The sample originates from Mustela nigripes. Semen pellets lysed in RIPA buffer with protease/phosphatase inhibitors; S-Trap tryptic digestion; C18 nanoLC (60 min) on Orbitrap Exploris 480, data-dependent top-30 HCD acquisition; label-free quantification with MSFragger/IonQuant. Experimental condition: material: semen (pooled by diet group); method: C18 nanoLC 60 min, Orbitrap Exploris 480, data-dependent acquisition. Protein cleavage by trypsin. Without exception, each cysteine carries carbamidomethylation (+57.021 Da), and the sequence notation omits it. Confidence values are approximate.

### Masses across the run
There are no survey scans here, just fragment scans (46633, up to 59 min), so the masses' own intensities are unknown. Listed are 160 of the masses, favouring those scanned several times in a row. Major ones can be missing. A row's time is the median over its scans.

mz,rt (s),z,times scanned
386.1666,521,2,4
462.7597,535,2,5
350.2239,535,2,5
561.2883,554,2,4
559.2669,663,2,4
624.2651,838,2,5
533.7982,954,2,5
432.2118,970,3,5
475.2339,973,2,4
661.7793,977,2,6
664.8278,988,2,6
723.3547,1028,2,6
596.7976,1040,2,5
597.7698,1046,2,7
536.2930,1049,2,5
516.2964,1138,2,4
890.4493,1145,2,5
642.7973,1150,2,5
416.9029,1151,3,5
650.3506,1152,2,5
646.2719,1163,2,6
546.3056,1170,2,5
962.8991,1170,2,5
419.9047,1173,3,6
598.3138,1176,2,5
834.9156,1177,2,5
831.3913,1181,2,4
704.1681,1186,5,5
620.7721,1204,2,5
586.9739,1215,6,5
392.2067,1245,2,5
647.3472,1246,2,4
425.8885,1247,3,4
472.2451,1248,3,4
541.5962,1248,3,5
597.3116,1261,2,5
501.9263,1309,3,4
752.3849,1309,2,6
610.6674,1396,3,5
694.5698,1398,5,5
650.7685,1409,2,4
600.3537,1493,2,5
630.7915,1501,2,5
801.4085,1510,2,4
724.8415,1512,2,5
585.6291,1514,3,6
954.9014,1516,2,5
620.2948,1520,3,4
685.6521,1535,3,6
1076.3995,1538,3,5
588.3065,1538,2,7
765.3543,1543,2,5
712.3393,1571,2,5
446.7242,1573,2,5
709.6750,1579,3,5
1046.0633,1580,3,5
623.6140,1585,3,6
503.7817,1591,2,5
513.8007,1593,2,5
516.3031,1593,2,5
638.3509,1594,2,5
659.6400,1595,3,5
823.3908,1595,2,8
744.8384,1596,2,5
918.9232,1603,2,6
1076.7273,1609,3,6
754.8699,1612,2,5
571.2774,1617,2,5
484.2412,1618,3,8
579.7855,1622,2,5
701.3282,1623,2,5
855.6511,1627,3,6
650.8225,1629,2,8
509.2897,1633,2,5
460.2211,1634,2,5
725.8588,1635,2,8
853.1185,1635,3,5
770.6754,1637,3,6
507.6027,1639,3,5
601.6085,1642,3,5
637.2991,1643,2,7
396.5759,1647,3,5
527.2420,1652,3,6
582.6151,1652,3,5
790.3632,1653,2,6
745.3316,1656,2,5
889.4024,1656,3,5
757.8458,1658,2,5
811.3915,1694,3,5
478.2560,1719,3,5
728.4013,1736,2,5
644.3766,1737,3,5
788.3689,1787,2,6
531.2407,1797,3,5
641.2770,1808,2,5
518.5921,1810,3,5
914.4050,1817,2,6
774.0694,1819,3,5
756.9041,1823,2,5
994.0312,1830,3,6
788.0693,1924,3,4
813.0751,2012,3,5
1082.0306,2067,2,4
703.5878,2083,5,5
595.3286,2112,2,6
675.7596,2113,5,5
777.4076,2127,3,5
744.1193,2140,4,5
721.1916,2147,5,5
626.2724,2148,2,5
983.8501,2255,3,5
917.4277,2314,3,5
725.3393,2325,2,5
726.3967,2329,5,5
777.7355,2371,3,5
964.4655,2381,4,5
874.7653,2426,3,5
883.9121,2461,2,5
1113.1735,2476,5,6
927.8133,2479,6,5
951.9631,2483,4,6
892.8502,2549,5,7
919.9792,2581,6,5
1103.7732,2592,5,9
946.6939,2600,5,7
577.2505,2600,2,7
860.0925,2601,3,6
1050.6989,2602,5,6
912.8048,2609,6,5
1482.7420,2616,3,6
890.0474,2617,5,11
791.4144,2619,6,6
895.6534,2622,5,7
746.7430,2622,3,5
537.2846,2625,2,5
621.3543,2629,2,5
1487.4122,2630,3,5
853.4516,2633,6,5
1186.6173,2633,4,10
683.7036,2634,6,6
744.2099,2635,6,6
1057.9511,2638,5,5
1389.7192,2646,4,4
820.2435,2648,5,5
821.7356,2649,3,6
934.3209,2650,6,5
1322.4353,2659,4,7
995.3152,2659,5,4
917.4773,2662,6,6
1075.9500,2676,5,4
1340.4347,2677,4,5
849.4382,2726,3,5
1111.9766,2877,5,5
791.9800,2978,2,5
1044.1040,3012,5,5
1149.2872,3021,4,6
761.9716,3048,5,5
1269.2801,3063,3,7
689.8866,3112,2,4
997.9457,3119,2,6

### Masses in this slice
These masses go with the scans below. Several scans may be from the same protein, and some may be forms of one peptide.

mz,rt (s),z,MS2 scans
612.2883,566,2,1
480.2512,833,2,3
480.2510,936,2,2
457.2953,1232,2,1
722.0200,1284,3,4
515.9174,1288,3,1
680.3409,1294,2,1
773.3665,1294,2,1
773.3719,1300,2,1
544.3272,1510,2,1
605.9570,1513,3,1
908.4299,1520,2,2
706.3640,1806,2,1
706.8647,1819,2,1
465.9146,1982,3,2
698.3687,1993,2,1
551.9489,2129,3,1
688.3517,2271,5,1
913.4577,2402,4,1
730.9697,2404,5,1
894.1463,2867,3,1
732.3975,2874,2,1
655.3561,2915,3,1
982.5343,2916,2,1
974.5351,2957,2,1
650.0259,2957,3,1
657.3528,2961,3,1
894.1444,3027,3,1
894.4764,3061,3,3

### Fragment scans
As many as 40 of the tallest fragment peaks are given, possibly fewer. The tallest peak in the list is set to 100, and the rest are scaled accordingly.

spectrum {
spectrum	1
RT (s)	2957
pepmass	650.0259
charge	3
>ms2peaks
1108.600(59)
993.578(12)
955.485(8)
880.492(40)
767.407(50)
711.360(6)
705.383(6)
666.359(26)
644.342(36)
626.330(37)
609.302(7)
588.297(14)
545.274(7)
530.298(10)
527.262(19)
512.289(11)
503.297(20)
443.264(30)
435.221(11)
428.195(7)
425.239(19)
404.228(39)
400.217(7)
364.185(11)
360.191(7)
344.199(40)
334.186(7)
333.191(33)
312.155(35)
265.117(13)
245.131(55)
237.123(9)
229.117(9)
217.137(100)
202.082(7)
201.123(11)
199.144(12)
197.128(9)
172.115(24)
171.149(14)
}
Interpreted peaks:
ion	m/z
int VV-CO	171.15
int PV	197.13
int VV	199.14
int DI-CO	201.12
int SN	202.08
a2	217.14
int DI	229.12
int TY-CO	237.12
b2	245.13
int TY	265.12
int PVD	312.16
y2	333.19
b3	344.20
int TYV	364.19
int VVSN	400.22
y3	404.23
int PVDI	425.24
int TYVA	435.22
b4	443.26
y4	503.30
b5-H2O	512.29
b5	530.30
b6-H2O	626.33
b6	644.34
y5	666.36
y6	767.41
y7	880.49
b9	955.49
y8	993.58
y9	1108.60
Suggested sequence: MIVVSNPVDILTYVAWK
Match confidence: very strong
Source protein: L-lactate dehydrogenase (LOC101686916, A0A8U0NHL0, Mustela putorius)

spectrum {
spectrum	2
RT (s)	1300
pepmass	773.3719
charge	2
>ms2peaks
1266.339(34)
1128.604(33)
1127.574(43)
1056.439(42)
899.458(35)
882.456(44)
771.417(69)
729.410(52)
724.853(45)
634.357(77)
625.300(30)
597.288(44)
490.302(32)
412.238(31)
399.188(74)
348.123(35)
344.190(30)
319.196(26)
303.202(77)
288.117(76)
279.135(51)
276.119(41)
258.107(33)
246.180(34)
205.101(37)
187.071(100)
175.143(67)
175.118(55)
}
Interpreted peaks:
ion	m/z
b2	187.07
y2	246.18
b3	288.12
int TMD	348.12
y4	490.30
y6	634.36
y7	771.42
y8-NH3	882.46
y8	899.46
b10	1056.44
y10	1127.57
Suggested sequence: GETMDLQHGSPFVK
Match confidence: very strong
Source protein: L-lactate dehydrogenase (LOC101686916, A0A8U0NHL0, Mustela putorius)

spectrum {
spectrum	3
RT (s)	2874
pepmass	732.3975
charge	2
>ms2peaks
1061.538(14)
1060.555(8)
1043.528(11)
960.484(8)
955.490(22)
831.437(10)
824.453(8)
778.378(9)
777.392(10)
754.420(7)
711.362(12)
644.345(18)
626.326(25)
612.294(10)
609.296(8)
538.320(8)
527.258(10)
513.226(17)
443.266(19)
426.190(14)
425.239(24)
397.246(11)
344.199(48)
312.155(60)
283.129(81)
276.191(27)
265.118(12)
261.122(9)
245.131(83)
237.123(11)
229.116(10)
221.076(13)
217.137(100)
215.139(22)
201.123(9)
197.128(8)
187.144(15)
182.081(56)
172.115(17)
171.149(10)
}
Against scan 1, the neutral mass is about 484.28 Da lighter. The peaks in common include scan 1's b2, b3, b4, b6 and b9. Shifted by that mass: that scan's y5 to 182.08 (y1 here), y6 to 283.13 (y2 here).
Interpreted peaks:
ion	m/z
y1	182.08
int LT-CO	187.14
int PV	197.13
int DI-CO	201.12
int LT	215.14
a2	217.14
int DI	229.12
b2	245.13
y2-H2O	265.12
y2	283.13
int PVD	312.16
b3	344.20
int PVDI	425.24
b4	443.27
int PVDIL	538.32
b6-H2O	626.33
b6	644.35
b9	955.49
Suggested sequence: MIVVSNPVDILTY
Match confidence: very strong
Source protein: L-lactate dehydrogenase (LOC101686916, A0A8U0NHL0, Mustela putorius)

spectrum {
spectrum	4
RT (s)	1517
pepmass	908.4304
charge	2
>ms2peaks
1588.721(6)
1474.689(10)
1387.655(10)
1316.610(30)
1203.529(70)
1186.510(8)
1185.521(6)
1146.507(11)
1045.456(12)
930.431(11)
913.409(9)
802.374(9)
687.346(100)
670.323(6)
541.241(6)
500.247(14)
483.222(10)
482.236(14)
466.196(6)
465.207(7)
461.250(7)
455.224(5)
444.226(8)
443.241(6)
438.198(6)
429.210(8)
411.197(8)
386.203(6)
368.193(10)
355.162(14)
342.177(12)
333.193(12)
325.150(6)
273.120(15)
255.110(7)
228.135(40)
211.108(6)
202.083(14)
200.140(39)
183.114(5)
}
Interpreted peaks:
ion	m/z
a2	200.14
int NS	202.08
b2-NH3	211.11
b2	228.14
int NSA-H2O	255.11
int NSA	273.12
b3-NH3	325.15
y2	333.19
b3	342.18
int PEQ	355.16
int LNSA	386.20
b4-H2O	411.20
b4	429.21
y3-H2O	443.24
y3-NH3	444.23
y3	461.25
b5-H2O	482.24
b5-NH3	483.22
b5	500.25
int PEQW	541.24
y5-NH3	670.32
y5	687.35
y6	802.37
y7-NH3	913.41
y7	930.43
y8	1045.46
y9	1146.51
y10-H2O	1185.52
y10-NH3	1186.51
y10	1203.53
y11	1316.61
y12	1387.66
y13	1474.69
y14	1588.72
Suggested sequence: NLNSAIGTDQDPEQWK
Match confidence: very strong
Source protein: L-lactate dehydrogenase (LOC101686916, A0A8U0NHL0, Mustela putorius)

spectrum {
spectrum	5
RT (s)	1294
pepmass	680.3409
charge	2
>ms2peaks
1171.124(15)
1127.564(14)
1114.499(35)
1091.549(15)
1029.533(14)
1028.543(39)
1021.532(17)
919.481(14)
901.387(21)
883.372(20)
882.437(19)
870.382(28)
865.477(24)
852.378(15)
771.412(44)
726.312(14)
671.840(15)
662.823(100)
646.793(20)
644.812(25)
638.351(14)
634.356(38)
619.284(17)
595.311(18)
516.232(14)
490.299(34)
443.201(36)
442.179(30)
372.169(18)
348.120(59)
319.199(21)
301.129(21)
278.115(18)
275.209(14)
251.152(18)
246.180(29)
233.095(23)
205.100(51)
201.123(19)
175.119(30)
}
Relative to scan 2, this peptide measures about 186.06 Da lighter. Shared peaks include scan 2's y2, y4, y6, y7 and y10. Moved by the same mass: that scan's b10 to 870.38 (b8 here).
Interpreted peaks:
ion	m/z
a2	205.10
b2	233.10
y2	246.18
b3	348.12
b4-H2O	443.20
y4	490.30
y6	634.36
precursor-NH3 2+	671.84
b6	726.31
y7	771.41
b8-H2O	852.38
b8	870.38
y8-NH3	882.44
b10	1114.50
y10	1127.56
Suggested sequence: TMDLQHGSPFVK
Match confidence: very strong
Source protein: L-lactate dehydrogenase (LOC101686916, A0A8U0NHL0, Mustela putorius)

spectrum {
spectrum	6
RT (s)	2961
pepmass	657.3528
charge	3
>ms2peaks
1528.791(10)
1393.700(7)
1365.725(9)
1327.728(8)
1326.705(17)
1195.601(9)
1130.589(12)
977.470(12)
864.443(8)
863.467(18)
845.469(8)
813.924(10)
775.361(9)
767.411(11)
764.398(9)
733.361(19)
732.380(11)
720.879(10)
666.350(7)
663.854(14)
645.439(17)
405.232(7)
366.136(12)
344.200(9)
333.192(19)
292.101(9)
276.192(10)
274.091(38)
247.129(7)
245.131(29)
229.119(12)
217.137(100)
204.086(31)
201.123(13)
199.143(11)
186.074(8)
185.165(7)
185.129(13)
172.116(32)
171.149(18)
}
Relative to scan 1, the neutral mass is about 21.98 Da heavier. Shared peaks include that scan's b2, b3, y2, y5 and y6. Moved by the same mass: scan 1's b9 to 977.47, y9 to 1130.59.
Interpreted peaks:
ion	m/z
int VV-CO	171.15
int VV	199.14
a2	217.14
b2	245.13
y2	333.19
b3	344.20
y11 2+	663.85
y5	666.35
y12 2+	720.88
y13 2+	764.40
y6	767.41
y14 2+	813.92
y15 2+	863.47
b9	977.47
y9	1130.59
y11	1326.71
Suggested sequence: MIVVSNPVDILTYVAWK plus a sodium ion in place of a proton (+21.982 Da), site not determined
Match confidence: strong
Source protein: L-lactate dehydrogenase (LOC101686916, A0A8U0NHL0, Mustela putorius)

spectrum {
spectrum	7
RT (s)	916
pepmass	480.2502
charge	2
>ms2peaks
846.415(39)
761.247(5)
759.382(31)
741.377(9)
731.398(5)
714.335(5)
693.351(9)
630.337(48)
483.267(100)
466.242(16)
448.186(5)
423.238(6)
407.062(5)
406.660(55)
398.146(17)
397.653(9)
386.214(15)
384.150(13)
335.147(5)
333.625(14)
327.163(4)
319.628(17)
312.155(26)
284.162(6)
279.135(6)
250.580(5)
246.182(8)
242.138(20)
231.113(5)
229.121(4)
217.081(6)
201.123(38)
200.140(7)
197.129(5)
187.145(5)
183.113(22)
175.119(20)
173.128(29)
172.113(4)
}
Interpreted peaks:
ion	m/z
a2	173.13
y1	175.12
b2-H2O	183.11
b2	201.12
int SE	217.08
y4 2+	242.14
b3-H2O	312.16
y3	386.21
y4-NH3	466.24
y4	483.27
y5	630.34
y6-H2O	741.38
y6	759.38
y7	846.42
Suggested sequence: LSEFPPNR
Match confidence: very strong
Source protein: L-lactate dehydrogenase (LOC101686916, A0A8U0NHL0, Mustela putorius)

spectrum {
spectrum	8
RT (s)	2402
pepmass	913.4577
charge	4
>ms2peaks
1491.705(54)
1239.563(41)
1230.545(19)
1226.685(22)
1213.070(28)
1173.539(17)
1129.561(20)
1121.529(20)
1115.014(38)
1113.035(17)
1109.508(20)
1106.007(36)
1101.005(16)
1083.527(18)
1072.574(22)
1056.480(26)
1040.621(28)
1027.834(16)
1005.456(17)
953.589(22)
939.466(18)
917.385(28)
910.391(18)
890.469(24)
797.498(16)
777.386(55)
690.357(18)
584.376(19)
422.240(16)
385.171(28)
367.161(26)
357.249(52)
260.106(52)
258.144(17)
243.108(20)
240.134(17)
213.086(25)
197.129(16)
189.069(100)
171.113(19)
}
Interpreted peaks:
ion	m/z
b2	171.11
y3	357.25
y6	584.38
b7-H2O	690.36
y8	797.50
y10	953.59
b9	1005.46
y11	1040.62
b20-H2O 2+	1056.48
b21-H2O 2+	1106.01
b21 2+	1115.01
b23 2+	1213.07
y12	1226.69
b11-H2O	1230.55
Suggested sequence: LGIHAESCHGWVLGEHGDSSVPVWSGVNVAGVPLK
Match confidence: strong
Source protein: L-lactate dehydrogenase (LOC101686916, A0A8U0NHL0, Mustela putorius)

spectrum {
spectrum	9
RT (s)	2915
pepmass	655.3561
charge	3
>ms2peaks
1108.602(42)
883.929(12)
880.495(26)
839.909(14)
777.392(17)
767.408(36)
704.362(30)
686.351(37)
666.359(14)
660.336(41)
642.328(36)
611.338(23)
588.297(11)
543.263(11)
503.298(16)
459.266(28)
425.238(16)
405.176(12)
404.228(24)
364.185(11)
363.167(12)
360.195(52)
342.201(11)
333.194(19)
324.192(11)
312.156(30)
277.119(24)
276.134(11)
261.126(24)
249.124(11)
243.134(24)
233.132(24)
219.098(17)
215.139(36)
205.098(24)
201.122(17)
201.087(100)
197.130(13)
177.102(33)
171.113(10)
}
Compared with scan 1, this peptide measures about 15.99 Da heavier. The peaks in common include scan 1's y2, y3, y4, y5, y6, y7 and y9. Shifted by that mass: that scan's b2 to 261.13, b3 to 360.20, b4 to 459.27, b6 to 660.34.
Interpreted peaks:
ion	m/z
b2-CH4SO	197.13
a2	233.13
b2	261.13
int PVD	312.16
y2	333.19
int DIL	342.20
b3	360.20
int TYV	364.19
y3	404.23
int PVDI	425.24
b4	459.27
y4	503.30
b6-H2O	642.33
b6	660.34
y5	666.36
y6	767.41
y7	880.50
y9	1108.60
Suggested sequence: M[Oxidation]IVVSNPVDILTYVAWK
Match confidence: very strong
Source protein: L-lactate dehydrogenase (LOC101686916, A0A8U0NHL0, Mustela putorius)

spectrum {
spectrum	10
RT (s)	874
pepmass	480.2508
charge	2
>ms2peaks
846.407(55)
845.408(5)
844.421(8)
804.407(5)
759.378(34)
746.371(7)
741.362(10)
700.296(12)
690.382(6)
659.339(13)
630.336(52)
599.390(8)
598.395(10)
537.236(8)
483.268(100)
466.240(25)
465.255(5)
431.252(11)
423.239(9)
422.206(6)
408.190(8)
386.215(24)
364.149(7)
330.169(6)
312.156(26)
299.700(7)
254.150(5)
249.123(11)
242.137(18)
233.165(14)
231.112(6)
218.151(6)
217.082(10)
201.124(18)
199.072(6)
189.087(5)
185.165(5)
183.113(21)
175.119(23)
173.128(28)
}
The same precursor as scan 7. The peaks in common include scan 7's b2, y1, y3, y4, y4 2+, y5, y6 and y7.
Interpreted peaks:
ion	m/z
a2	173.13
y1	175.12
b2-H2O	183.11
int SE-CO	189.09
int SE-H2O	199.07
b2	201.12
int SE	217.08
y4 2+	242.14
b3-H2O	312.16
b3	330.17
int SEF	364.15
y3	386.22
y4-H2O	465.26
y4-NH3	466.24
y4	483.27
y5	630.34
y6-H2O	741.36
y6	759.38
y7	846.41
Suggested sequence: LSEFPPNR
Match confidence: very strong
Source protein: L-lactate dehydrogenase (LOC101686916, A0A8U0NHL0, Mustela putorius)

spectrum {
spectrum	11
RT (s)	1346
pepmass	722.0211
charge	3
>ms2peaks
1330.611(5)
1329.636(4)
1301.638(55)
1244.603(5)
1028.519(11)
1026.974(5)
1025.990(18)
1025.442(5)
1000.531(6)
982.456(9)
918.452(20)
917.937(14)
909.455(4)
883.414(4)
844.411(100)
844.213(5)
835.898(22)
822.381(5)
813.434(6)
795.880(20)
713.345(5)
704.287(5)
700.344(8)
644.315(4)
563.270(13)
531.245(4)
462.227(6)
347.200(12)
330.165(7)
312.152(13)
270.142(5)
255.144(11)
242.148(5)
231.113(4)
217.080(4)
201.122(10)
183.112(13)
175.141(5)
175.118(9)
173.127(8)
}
Relative to scan 10, this peptide measures about 1204.55 Da heavier. Shared peaks include that scan's b2, b3 and y1. Moved by the same mass, divided by the ion's charge: scan 10's y4 2+ to 844.41 (y16 2+ here).
Interpreted peaks:
ion	m/z
a2	173.13
y1	175.12
b2-H2O	183.11
b2	201.12
int SE	217.08
b3-H2O	312.15
b3	330.17
y3	347.20
y4	462.23
y15 2+	795.88
y7	822.38
y16-NH3 2+	835.90
y16 2+	844.41
y17 2+	917.94
y18 2+	982.46
y19 2+	1025.99
Suggested sequence: LSEFPPNRVTGSGCSLDTAR
Match confidence: strong
Source protein: L-lactate dehydrogenase (LOC101686916, A0A8U0NHL0, Mustela putorius)

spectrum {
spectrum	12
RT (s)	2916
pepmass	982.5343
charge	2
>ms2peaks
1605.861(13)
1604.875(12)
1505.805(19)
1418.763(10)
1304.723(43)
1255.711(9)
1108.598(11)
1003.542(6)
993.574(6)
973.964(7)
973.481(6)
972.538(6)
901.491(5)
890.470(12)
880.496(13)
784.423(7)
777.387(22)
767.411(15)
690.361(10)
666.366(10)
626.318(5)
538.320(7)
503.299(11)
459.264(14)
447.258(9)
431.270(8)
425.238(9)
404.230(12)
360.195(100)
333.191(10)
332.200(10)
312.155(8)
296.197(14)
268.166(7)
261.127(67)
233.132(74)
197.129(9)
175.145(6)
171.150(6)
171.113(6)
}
Same neutral mass as scan 9, in a different charge state and at about the same time. Shared peaks include scan 9's b4, y2, y3, y4, y5, y6, y7 and y9.
Interpreted peaks:
ion	m/z
int VA	171.11
b2-CH4SO	197.13
a2	233.13
b2	261.13
b3-CH4SO	296.20
int PVD	312.16
a3	332.20
y2	333.19
b3	360.20
y3	404.23
int PVDI	425.24
a4	431.27
b4	459.26
y4	503.30
y5	666.37
y6	767.41
y7	880.50
y8	993.57
y9	1108.60
y11	1304.72
y12	1418.76
y13	1505.81
y14	1604.88
Suggested sequence: M[Oxidation]IVVSNPVDILTYVAWK
Match confidence: very strong
Source protein: L-lactate dehydrogenase (LOC101686916, A0A8U0NHL0, Mustela putorius)

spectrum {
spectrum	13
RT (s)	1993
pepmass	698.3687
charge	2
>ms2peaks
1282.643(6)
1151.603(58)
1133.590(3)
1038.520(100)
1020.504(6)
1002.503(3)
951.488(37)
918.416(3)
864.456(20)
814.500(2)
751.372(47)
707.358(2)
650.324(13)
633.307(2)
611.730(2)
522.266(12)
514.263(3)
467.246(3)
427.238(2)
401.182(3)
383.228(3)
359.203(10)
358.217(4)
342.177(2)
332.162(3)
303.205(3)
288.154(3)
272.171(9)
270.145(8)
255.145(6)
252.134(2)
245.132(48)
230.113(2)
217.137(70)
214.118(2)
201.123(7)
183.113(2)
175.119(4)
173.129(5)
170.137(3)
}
Interpreted peaks:
ion	m/z
int IS-CO	173.13
y1	175.12
int IS-H2O	183.11
int IS	201.12
a2	217.14
int TQ	230.11
b2	245.13
y2-NH3	255.15
int ISS-H2O	270.15
y2	272.17
int ISS	288.15
int MIS	332.16
y3-NH3	342.18
b3	358.22
y3	359.20
b4-H2O	427.24
y8-H2O 2+	467.25
b5-H2O	514.26
y4	522.27
y5	650.32
y6	751.37
y7	864.46
y8	951.49
b9-NH3	1020.50
y9	1038.52
y10-H2O	1133.59
y10	1151.60
y11	1282.64
Suggested sequence: LMISSITQYSPR
Match confidence: very strong
Source protein: L-lactate dehydrogenase (LOC101686916, A0A8U0NHL0, Mustela putorius)

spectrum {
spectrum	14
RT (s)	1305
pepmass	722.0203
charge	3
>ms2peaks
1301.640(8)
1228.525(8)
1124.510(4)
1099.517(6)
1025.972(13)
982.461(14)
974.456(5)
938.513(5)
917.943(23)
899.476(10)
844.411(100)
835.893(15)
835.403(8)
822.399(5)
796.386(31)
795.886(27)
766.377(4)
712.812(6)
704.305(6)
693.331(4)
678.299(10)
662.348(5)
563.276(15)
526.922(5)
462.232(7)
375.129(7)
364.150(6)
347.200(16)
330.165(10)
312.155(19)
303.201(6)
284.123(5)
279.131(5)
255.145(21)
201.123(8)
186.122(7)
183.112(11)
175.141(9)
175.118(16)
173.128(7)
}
Same precursor as scan 11. Shared peaks include that scan's y1, y3, y4, y15 2+, y16 2+, y17 2+, y18 2+ and y19 2+.
Interpreted peaks:
ion	m/z
a2	173.13
y1	175.12
b2-H2O	183.11
b2	201.12
b3-H2O	312.16
b3	330.17
y3	347.20
int SEF	364.15
y4	462.23
y6	662.35
y15 2+	795.89
y15 2+ isotope	796.39
y16-H2O 2+	835.40
y16-NH3 2+	835.89
y16 2+	844.41
y17 2+	917.94
y18 2+	982.46
y19 2+	1025.97
y11	1124.51
Suggested sequence: LSEFPPNRVTGSGCSLDTAR
Match confidence: very strong
Source protein: L-lactate dehydrogenase (LOC101686916, A0A8U0NHL0, Mustela putorius)

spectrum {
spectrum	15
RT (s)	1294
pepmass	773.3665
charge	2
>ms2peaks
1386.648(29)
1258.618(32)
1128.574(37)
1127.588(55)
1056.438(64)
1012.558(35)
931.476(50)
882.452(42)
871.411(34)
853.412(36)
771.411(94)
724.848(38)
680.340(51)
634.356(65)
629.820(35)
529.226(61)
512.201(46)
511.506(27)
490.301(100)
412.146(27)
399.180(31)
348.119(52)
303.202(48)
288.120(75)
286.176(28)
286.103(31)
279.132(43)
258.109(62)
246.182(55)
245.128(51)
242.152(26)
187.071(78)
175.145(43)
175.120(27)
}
The same precursor as scan 2 and at about the same time. The peaks in common include scan 2's b2, b3, b10, y2, y4, y6, y7 and y10.
Interpreted peaks:
ion	m/z
b2	187.07
int LQ	242.15
int PF	245.13
y2	246.18
b3	288.12
y4	490.30
y11 2+	629.82
y6	634.36
y12 2+	680.34
y7	771.41
y8-NH3	882.45
y9	1012.56
b10	1056.44
y10	1127.59
y11	1258.62
Suggested sequence: GETMDLQHGSPFVK
Match confidence: strong
Source protein: L-lactate dehydrogenase (LOC101686916, A0A8U0NHL0, Mustela putorius)

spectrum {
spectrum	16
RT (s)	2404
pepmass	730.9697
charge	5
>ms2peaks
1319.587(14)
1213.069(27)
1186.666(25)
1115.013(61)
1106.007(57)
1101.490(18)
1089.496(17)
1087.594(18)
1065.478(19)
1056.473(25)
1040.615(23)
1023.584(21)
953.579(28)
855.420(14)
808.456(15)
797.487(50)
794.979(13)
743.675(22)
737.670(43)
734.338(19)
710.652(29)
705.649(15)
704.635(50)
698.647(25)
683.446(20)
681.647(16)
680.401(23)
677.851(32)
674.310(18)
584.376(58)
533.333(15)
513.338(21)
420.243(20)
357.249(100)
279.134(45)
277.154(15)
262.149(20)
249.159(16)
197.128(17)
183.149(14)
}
Same neutral mass as scan 8, at another charge and at about the same time. The peaks in common include that scan's b21 2+, b23 2+, y3, y6, y8, y10 and y11.
Interpreted peaks:
ion	m/z
int VP	197.13
y3	357.25
y5	513.34
y6	584.38
b12 2+	674.31
b19 3+	681.65
y7	683.45
b20 3+	710.65
b21 3+	743.68
y8	797.49
y10	953.58
y11-NH3	1023.58
y11	1040.62
b20-H2O 2+	1056.47
b20 2+	1065.48
b21-H2O 2+	1106.01
b21 2+	1115.01
b23 2+	1213.07
Suggested sequence: LGIHAESCHGWVLGEHGDSSVPVWSGVNVAGVPLK
Match confidence: strong
Source protein: L-lactate dehydrogenase (LOC101686916, A0A8U0NHL0, Mustela putorius)

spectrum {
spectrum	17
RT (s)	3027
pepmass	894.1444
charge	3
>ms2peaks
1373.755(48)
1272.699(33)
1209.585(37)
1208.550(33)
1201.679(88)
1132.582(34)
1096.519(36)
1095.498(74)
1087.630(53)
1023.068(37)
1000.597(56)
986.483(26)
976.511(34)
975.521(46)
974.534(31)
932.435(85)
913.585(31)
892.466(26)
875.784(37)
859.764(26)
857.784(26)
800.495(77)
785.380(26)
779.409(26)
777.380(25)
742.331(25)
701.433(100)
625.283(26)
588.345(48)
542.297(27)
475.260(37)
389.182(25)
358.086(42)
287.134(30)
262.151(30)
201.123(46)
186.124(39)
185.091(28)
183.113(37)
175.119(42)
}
Interpreted peaks:
ion	m/z
y1	175.12
int VT-H2O	183.11
int VT	201.12
int TAN	287.13
y5	475.26
b5	542.30
y6	588.35
y7	701.43
y8	800.50
y9	913.59
b9	932.44
y19-NH3 2+	974.53
y10	1000.60
y11	1087.63
b10	1095.50
y12	1201.68
y14	1373.76
Suggested sequence: MPTIVSSTDYLVTANSSLVIITAGAR
Match confidence: very strong
Source protein: L-lactate dehydrogenase (LOC101686916, A0A8U0NHL0, Mustela putorius)

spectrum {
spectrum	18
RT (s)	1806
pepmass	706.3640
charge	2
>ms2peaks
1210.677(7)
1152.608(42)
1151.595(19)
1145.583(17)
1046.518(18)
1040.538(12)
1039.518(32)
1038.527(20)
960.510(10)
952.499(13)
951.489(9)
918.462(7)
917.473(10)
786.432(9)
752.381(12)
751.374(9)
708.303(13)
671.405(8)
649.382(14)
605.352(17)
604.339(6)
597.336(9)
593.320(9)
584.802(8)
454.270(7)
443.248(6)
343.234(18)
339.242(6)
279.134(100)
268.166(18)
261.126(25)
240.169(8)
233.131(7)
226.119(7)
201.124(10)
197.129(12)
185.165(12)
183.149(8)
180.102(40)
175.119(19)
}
Compared with scan 13, this peptide measures about 15.99 Da heavier. The peaks in common include that scan's y1, y6, y8, y9 and y10. Moved by the same mass: that scan's b2 to 261.13.
Interpreted peaks:
ion	m/z
y1	175.12
b2-CH4SO	197.13
a2	233.13
b2	261.13
y6	751.37
y8	951.49
y9	1038.53
y10	1151.60
Suggested sequence: LM[Oxidation]ISSITQYSPR
Match confidence: strong
Source protein: L-lactate dehydrogenase (LOC101686916, A0A8U0NHL0, Mustela putorius)

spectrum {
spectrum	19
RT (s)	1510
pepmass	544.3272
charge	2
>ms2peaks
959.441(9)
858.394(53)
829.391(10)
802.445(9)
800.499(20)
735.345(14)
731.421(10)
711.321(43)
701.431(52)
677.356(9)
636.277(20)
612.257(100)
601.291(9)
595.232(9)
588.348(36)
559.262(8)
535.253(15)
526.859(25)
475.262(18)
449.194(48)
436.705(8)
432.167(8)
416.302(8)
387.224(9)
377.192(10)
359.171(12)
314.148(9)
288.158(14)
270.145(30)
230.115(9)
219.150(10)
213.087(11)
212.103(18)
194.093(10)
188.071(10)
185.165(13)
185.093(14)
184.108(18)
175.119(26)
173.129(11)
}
Against scan 17, this peptide measures about 1592.77 Da lighter. Recurring here: that scan's y1, y5, y6, y7 and y8.
Interpreted peaks:
ion	m/z
y1	175.12
int TAG-H2O	212.10
int TAG	230.12
b3-H2O	270.15
b3	288.16
b4	387.22
y5	475.26
y6	588.35
y7	701.43
y8	800.50
Suggested sequence: SSLVIITAGAR
Match confidence: very strong
Source protein: L-lactate dehydrogenase (LOC101686916, A0A8U0NHL0, Mustela putorius)

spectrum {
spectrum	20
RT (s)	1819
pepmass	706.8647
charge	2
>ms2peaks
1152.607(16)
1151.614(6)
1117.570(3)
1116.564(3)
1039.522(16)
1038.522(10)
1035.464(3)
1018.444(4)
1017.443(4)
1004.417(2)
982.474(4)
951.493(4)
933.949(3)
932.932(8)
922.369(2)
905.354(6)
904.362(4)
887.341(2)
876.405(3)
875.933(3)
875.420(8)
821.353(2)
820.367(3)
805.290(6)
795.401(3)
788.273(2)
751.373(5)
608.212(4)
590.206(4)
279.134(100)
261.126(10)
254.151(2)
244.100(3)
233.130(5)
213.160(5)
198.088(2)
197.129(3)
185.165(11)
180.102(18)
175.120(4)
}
Interpreted peaks:
ion	m/z
y1	175.12
b2-CH4SO	197.13
a2	233.13
b2	261.13
y6	751.37
y8	951.49
y9	1038.52
y9 isotope	1039.52
y10	1151.61
Suggested sequence: LM[Oxidation]ISSITQYSPR via the M+1 peak
Match confidence: moderate
Source protein: L-lactate dehydrogenase (LOC101686916, A0A8U0NHL0, Mustela putorius), if the peptide is right

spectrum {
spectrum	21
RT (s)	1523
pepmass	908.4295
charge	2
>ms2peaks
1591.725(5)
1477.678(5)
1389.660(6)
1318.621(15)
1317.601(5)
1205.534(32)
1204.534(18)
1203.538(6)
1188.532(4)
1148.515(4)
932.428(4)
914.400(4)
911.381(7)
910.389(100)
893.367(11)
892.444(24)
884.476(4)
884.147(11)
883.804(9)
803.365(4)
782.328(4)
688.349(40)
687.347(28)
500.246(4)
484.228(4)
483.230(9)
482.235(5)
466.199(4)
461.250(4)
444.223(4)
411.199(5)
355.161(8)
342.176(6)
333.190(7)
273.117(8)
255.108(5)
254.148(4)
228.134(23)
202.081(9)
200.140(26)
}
The same precursor as scan 4 and at about the same time. Recurring here: that scan's b2, b3, b5, y2, y3, y5 and y10.
Interpreted peaks:
ion	m/z
a2	200.14
b2	228.13
int NSA-H2O	255.11
int NSA	273.12
y2	333.19
b3	342.18
int PEQ	355.16
b4-H2O	411.20
y3-NH3	444.22
y3	461.25
b5-H2O	482.24
b5	500.25
y5	687.35
y10	1203.54
Suggested sequence: NLNSAIGTDQDPEQWK
Match confidence: strong
Source protein: L-lactate dehydrogenase (LOC101686916, A0A8U0NHL0, Mustela putorius)

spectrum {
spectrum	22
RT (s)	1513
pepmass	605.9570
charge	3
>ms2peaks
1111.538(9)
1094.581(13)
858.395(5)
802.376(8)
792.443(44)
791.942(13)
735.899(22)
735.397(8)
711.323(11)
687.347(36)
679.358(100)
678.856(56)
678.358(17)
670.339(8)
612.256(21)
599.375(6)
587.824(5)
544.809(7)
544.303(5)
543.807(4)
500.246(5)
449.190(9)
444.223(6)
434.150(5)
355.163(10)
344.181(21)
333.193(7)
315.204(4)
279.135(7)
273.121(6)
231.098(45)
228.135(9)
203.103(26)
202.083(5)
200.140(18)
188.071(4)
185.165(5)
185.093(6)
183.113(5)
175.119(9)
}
The same neutral mass as scan 4, in a different charge state and at about the same time. Recurring here: that scan's b2, b5, y2, y5 and y6.
Interpreted peaks:
ion	m/z
a2	200.14
b2	228.14
y2	333.19
y5 2+	344.18
y3-NH3	444.22
b5	500.25
y5	687.35
y6	802.38
Suggested sequence: NLNSAIGTDQDPEQWK
Match confidence: strong
Source protein: L-lactate dehydrogenase (LOC101686916, A0A8U0NHL0, Mustela putorius)

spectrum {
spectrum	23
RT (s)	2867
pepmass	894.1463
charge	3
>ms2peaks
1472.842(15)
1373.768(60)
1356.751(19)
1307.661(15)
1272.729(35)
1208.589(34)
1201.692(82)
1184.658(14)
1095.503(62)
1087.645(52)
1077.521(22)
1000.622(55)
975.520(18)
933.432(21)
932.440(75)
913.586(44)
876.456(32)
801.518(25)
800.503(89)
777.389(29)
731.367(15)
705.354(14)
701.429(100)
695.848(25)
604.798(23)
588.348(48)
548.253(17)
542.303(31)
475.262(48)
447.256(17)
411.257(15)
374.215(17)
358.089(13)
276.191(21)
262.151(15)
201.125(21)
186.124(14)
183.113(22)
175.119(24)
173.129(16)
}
Same precursor as scan 17, but 3 min earlier. The peaks in common include that scan's y5, y6, y7, y8, y9, y11, y12 and y14.
Interpreted peaks:
ion	m/z
int VT-CO	173.13
y1	175.12
int VT-H2O	183.11
int VT	201.13
y4	374.22
y5	475.26
b5	542.30
y6	588.35
y7	701.43
y8	800.50
y9	913.59
b9	932.44
y10	1000.62
y11	1087.65
b10	1095.50
y12-NH3	1184.66
y12	1201.69
b11	1208.59
y13	1272.73
b12	1307.66
y14-NH3	1356.75
y14	1373.77
y15	1472.84
Suggested sequence: MPTIVSSTDYLVTANSSLVIITAGAR
Match confidence: very strong
Source protein: L-lactate dehydrogenase (LOC101686916, A0A8U0NHL0, Mustela putorius)

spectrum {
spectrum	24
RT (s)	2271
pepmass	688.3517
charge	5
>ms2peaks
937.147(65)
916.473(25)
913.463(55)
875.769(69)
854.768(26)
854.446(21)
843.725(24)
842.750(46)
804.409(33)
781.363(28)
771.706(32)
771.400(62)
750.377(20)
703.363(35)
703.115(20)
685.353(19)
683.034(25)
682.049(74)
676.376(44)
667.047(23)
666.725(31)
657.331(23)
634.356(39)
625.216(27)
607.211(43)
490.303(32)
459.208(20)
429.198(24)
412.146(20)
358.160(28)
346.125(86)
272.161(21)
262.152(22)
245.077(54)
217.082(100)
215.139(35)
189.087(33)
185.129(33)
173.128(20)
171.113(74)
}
Interpreted peaks:
ion	m/z
b2	171.11
b3	272.16
int TDE	346.13
int DEL	358.16
int DELA	429.20
int LTDE	459.21
y4	490.30
y6	634.36
y14 2+	781.36
y21 3+	804.41
y22 3+	842.75
y23 3+	875.77
y24 3+	913.46
y25 3+	937.15
Suggested sequence: GLTDELALVDVHEDKLKGETM[Oxidation]DLQHGSPFVK
Match confidence: strong
Source protein: L-lactate dehydrogenase (LOC101686916, A0A8U0NHL0, Mustela putorius)

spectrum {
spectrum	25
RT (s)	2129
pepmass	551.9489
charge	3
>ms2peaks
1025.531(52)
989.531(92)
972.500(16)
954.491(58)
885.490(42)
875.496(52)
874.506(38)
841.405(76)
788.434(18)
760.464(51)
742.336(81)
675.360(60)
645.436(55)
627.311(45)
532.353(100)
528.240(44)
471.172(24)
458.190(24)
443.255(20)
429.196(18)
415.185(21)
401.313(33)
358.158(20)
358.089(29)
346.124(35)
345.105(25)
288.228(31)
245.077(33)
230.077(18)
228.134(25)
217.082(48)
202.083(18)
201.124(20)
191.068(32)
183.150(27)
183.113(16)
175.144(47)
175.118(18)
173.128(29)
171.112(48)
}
Interpreted peaks:
ion	m/z
b2	171.11
int TDE	346.12
int DEL	358.16
int DELA	429.20
y4	528.24
y5	627.31
y6	742.34
y7	841.41
y8	954.49
y9	1025.53
Suggested sequence: GLTDELALVDVHEDK
Match confidence: very strong
Source protein: L-lactate dehydrogenase (LOC101686916, A0A8U0NHL0, Mustela putorius)

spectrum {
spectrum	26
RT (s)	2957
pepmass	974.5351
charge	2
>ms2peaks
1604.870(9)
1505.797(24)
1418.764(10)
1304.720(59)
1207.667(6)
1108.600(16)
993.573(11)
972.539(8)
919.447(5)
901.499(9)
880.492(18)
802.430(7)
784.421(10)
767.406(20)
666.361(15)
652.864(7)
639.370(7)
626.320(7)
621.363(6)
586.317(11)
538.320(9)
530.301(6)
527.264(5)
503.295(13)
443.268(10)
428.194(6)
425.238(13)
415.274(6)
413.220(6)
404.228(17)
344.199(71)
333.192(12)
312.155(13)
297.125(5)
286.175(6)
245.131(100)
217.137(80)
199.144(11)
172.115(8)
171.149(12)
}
The same neutral mass as scan 1, at another charge and at about the same time. The peaks in common include scan 1's y2, y3, y4, y5, y6, y7, y8 and y9.
Interpreted peaks:
ion	m/z
int VV-CO	171.15
int VV	199.14
a2	217.14
b2	245.13
int VVS	286.18
int PVD	312.16
y2	333.19
b3	344.20
y3	404.23
a4	415.27
int PVDI	425.24
b4	443.27
y4	503.30
b5	530.30
int PVDIL	538.32
int PVDILT	639.37
y11 2+	652.86
y5	666.36
y6	767.41
y7	880.49
y8	993.57
y9	1108.60
y10	1207.67
y11	1304.72
y12	1418.76
y13	1505.80
y14	1604.87
Suggested sequence: MIVVSNPVDILTYVAWK
Match confidence: very strong
Source protein: L-lactate dehydrogenase (LOC101686916, A0A8U0NHL0, Mustela putorius)

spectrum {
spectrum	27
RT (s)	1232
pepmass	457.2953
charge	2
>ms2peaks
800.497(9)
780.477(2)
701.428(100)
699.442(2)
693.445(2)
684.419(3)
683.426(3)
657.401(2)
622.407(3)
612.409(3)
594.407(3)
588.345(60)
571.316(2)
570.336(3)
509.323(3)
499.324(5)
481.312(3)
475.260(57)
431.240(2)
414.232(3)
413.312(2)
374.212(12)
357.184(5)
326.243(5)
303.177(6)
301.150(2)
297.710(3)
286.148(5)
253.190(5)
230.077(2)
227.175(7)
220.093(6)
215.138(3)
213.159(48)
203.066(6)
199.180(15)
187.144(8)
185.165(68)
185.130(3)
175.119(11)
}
Compared with scan 19, this peptide measures about 174.06 Da lighter. Shared peaks include that scan's y1, y5, y6, y7 and y8. Moved by the same mass: that scan's b4 to 213.16 (b2 here).
Interpreted peaks:
ion	m/z
y1	175.12
a2	185.17
int IT-CO	187.14
int II-CO	199.18
b2	213.16
int IT	215.14
int II	227.18
y3-NH3	286.15
int TAGA	301.15
y3	303.18
b3	326.24
y4-NH3	357.18
y4	374.21
y5	475.26
y6-H2O	570.34
y6-NH3	571.32
y6	588.35
y7	701.43
y8	800.50
Suggested sequence: LVIITAGAR
Match confidence: very strong
Source protein: L-lactate dehydrogenase (LOC101686916, A0A8U0NHL0, Mustela putorius)

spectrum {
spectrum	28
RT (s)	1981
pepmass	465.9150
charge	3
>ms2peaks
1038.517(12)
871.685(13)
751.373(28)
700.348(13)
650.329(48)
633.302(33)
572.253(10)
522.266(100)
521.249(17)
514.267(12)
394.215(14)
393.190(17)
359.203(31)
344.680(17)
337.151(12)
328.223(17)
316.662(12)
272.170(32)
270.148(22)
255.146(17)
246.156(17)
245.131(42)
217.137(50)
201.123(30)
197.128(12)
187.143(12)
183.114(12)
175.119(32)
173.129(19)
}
Same neutral mass as scan 13, at another charge and at about the same time. The peaks in common include that scan's b2, y1, y2, y3, y4, y5, y6 and y9.
Interpreted peaks:
ion	m/z
int IS-CO	173.13
y1	175.12
int IS-H2O	183.11
int IS	201.12
a2	217.14
b2	245.13
y2-NH3	255.15
y2	272.17
y5-H2O 2+	316.66
y3	359.20
b5-H2O	514.27
y4	522.27
y5-NH3	633.30
y5	650.33
y6	751.37
y9	1038.52
Suggested sequence: LMISSITQYSPR
Match confidence: very strong
Source protein: L-lactate dehydrogenase (LOC101686916, A0A8U0NHL0, Mustela putorius)

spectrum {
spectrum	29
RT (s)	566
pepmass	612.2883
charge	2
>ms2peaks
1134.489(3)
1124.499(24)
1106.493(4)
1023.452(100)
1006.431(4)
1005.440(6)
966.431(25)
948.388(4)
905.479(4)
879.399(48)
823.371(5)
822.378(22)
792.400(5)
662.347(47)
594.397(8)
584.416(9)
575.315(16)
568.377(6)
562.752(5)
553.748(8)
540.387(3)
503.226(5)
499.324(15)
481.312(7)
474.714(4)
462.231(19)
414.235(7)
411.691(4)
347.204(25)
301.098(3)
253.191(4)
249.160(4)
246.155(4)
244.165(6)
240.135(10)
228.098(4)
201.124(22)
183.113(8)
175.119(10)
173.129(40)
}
Compared with scan 14, the neutral mass is about 940.48 Da lighter. Recurring here: scan 14's y1, y3, y4, y6 and y11.
Interpreted peaks:
ion	m/z
a2	173.13
y1	175.12
b2-H2O	183.11
b2	201.12
b3-H2O	240.14
y2	246.16
y3	347.20
y7 2+	411.69
y4	462.23
y9-H2O 2+	474.71
y10-H2O 2+	503.23
y11-H2O 2+	553.75
y11 2+	562.75
y5	575.32
y6	662.35
y7	822.38
y8	879.40
y9	966.43
y10-H2O	1005.44
y10-NH3	1006.43
y10	1023.45
y11-H2O	1106.49
y11	1124.50
Suggested sequence: VTGSGCSLDTAR
Match confidence: very strong
Source protein: L-lactate dehydrogenase (LOC101686916, A0A8U0NHL0, Mustela putorius)

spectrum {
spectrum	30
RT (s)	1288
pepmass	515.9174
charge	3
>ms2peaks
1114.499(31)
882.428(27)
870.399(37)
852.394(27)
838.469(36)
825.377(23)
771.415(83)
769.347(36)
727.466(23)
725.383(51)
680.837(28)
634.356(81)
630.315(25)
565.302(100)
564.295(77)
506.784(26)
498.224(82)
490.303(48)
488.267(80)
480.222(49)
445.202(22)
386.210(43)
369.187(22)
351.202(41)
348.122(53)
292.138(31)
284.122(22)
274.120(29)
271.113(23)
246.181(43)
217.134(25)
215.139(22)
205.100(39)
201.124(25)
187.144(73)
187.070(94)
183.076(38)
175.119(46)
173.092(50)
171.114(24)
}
Same neutral mass as scan 2, at another charge and at about the same time. Recurring here: scan 2's b2, y2, y4, y6 and y7.
Interpreted peaks:
ion	m/z
b2	187.07
y2	246.18
int TMD	348.12
y7 2+	386.21
y4	490.30
y9 2+	506.78
y10 2+	564.30
y6	634.36
y7	771.42
Suggested sequence: GETMDLQHGSPFVK
Match confidence: very strong
Source protein: L-lactate dehydrogenase (LOC101686916, A0A8U0NHL0, Mustela putorius)

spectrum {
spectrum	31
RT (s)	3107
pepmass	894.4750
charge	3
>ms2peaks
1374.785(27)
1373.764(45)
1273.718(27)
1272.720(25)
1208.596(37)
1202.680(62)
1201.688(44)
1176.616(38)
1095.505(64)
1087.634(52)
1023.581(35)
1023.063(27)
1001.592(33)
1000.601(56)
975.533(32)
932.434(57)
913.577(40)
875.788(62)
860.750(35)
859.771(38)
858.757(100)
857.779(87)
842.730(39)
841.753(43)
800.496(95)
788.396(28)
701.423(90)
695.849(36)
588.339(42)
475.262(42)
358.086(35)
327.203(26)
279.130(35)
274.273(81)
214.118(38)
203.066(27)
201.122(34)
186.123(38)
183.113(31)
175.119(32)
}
Interpreted peaks:
ion	m/z
y1	175.12
y5	475.26
y6	588.34
y7	701.42
y8	800.50
y9	913.58
b9	932.43
y10	1000.60
y11	1087.63
b10	1095.51
y12	1201.69
b11	1208.60
y13	1272.72
y13 isotope	1273.72
y14	1373.76
Suggested sequence: MPTIVSSTDYLVTANSSLVIITAGAR via the M+1 peak
Match confidence: moderate
Source protein: L-lactate dehydrogenase (LOC101686916, A0A8U0NHL0, Mustela putorius), if the peptide is right

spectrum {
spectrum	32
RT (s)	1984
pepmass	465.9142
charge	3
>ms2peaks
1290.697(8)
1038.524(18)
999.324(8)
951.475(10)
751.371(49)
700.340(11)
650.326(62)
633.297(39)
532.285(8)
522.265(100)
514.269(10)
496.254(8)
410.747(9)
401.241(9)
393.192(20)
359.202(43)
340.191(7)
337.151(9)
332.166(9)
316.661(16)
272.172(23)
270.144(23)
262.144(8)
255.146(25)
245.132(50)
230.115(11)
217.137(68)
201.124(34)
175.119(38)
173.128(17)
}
Same neutral mass as scan 13, at another charge and at about the same time. Recurring here: scan 13's y1, y2, y3, y4, y5, y6, y8 and y9.
Interpreted peaks:
ion	m/z
int IS-CO	173.13
y1	175.12
int IS	201.12
a2	217.14
int TQ	230.12
b2	245.13
y2-NH3	255.15
y2	272.17
y5-H2O 2+	316.66
int MIS	332.17
y3	359.20
int ISSI	401.24
b5-H2O	514.27
y4	522.27
b5	532.29
y5-NH3	633.30
y5	650.33
y6	751.37
y8	951.48
y9	1038.52
Suggested sequence: LMISSITQYSPR
Match confidence: very strong
Source protein: L-lactate dehydrogenase (LOC101686916, A0A8U0NHL0, Mustela putorius)

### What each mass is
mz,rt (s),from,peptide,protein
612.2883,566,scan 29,VTGSGCSLDTAR,L-lactate dehydrogenase (A0A8U0NHL0)
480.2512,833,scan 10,LSEFPPNR,L-lactate dehydrogenase (A0A8U0NHL0)
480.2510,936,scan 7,LSEFPPNR,L-lactate dehydrogenase (A0A8U0NHL0)
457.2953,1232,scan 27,LVIITAGAR,L-lactate dehydrogenase (A0A8U0NHL0)
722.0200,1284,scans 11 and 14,LSEFPPNRVTGSGCSLDTAR,L-lactate dehydrogenase (A0A8U0NHL0)
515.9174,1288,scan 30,GETMDLQHGSPFVK,L-lactate dehydrogenase (A0A8U0NHL0)
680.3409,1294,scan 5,TMDLQHGSPFVK,L-lactate dehydrogenase (A0A8U0NHL0)
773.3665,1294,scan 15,GETMDLQHGSPFVK,L-lactate dehydrogenase (A0A8U0NHL0)
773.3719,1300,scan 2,GETMDLQHGSPFVK,L-lactate dehydrogenase (A0A8U0NHL0)
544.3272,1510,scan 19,SSLVIITAGAR,L-lactate dehydrogenase (A0A8U0NHL0)
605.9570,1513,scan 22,NLNSAIGTDQDPEQWK,L-lactate dehydrogenase (A0A8U0NHL0)
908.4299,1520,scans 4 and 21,NLNSAIGTDQDPEQWK,L-lactate dehydrogenase (A0A8U0NHL0)
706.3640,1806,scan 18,LM[Oxidation]ISSITQYSPR,L-lactate dehydrogenase (A0A8U0NHL0)
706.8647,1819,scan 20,LM[Oxidation]ISSITQYSPR via the M+1 peak (uncertain),"L-lactate dehydrogenase (A0A8U0NHL0), if the peptide is right"
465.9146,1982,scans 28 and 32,LMISSITQYSPR,L-lactate dehydrogenase (A0A8U0NHL0)
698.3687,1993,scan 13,LMISSITQYSPR,L-lactate dehydrogenase (A0A8U0NHL0)
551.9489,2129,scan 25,GLTDELALVDVHEDK,L-lactate dehydrogenase (A0A8U0NHL0)
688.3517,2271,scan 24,GLTDELALVDVHEDKLKGETM[Oxidation]DLQHGSPFVK,L-lactate dehydrogenase (A0A8U0NHL0)
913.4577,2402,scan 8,LGIHAESCHGWVLGEHGDSSVPVWSGVNVAGVPLK,L-lactate dehydrogenase (A0A8U0NHL0)
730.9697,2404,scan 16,LGIHAESCHGWVLGEHGDSSVPVWSGVNVAGVPLK,L-lactate dehydrogenase (A0A8U0NHL0)
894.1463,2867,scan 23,MPTIVSSTDYLVTANSSLVIITAGAR,L-lactate dehydrogenase (A0A8U0NHL0)
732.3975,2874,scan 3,MIVVSNPVDILTY,L-lactate dehydrogenase (A0A8U0NHL0)
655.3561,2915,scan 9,M[Oxidation]IVVSNPVDILTYVAWK,L-lactate dehydrogenase (A0A8U0NHL0)
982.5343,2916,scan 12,M[Oxidation]IVVSNPVDILTYVAWK,L-lactate dehydrogenase (A0A8U0NHL0)
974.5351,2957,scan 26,MIVVSNPVDILTYVAWK,L-lactate dehydrogenase (A0A8U0NHL0)
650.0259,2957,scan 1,MIVVSNPVDILTYVAWK,L-lactate dehydrogenase (A0A8U0NHL0)
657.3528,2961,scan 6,"MIVVSNPVDILTYVAWK and a sodium ion in place of a proton (+21.982 Da), position not fixed by the fragments",L-lactate dehydrogenase (A0A8U0NHL0)
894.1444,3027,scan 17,MPTIVSSTDYLVTANSSLVIITAGAR,L-lactate dehydrogenase (A0A8U0NHL0)
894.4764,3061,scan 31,MPTIVSSTDYLVTANSSLVIITAGAR via the M+1 peak (uncertain),"L-lactate dehydrogenase (A0A8U0NHL0), if the peptide is right"

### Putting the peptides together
- Scans 1, 2, 3, 4, 5, 6, 7, 8, 9, 10, 11, 12, 13, 14, 15, 16, 17, 18, 19, 21, 22, 23, 24, 25, 26, 27, 28, 29, 30 and 32: 15 peptides of L-lactate dehydrogenase (LOC101686916, A0A8U0NHL0, Mustela putorius). These scans cover residues 86-142, 162-173, 176-212 and 221-271 of its 375 residues. Scans 20 and 31 may belong here too.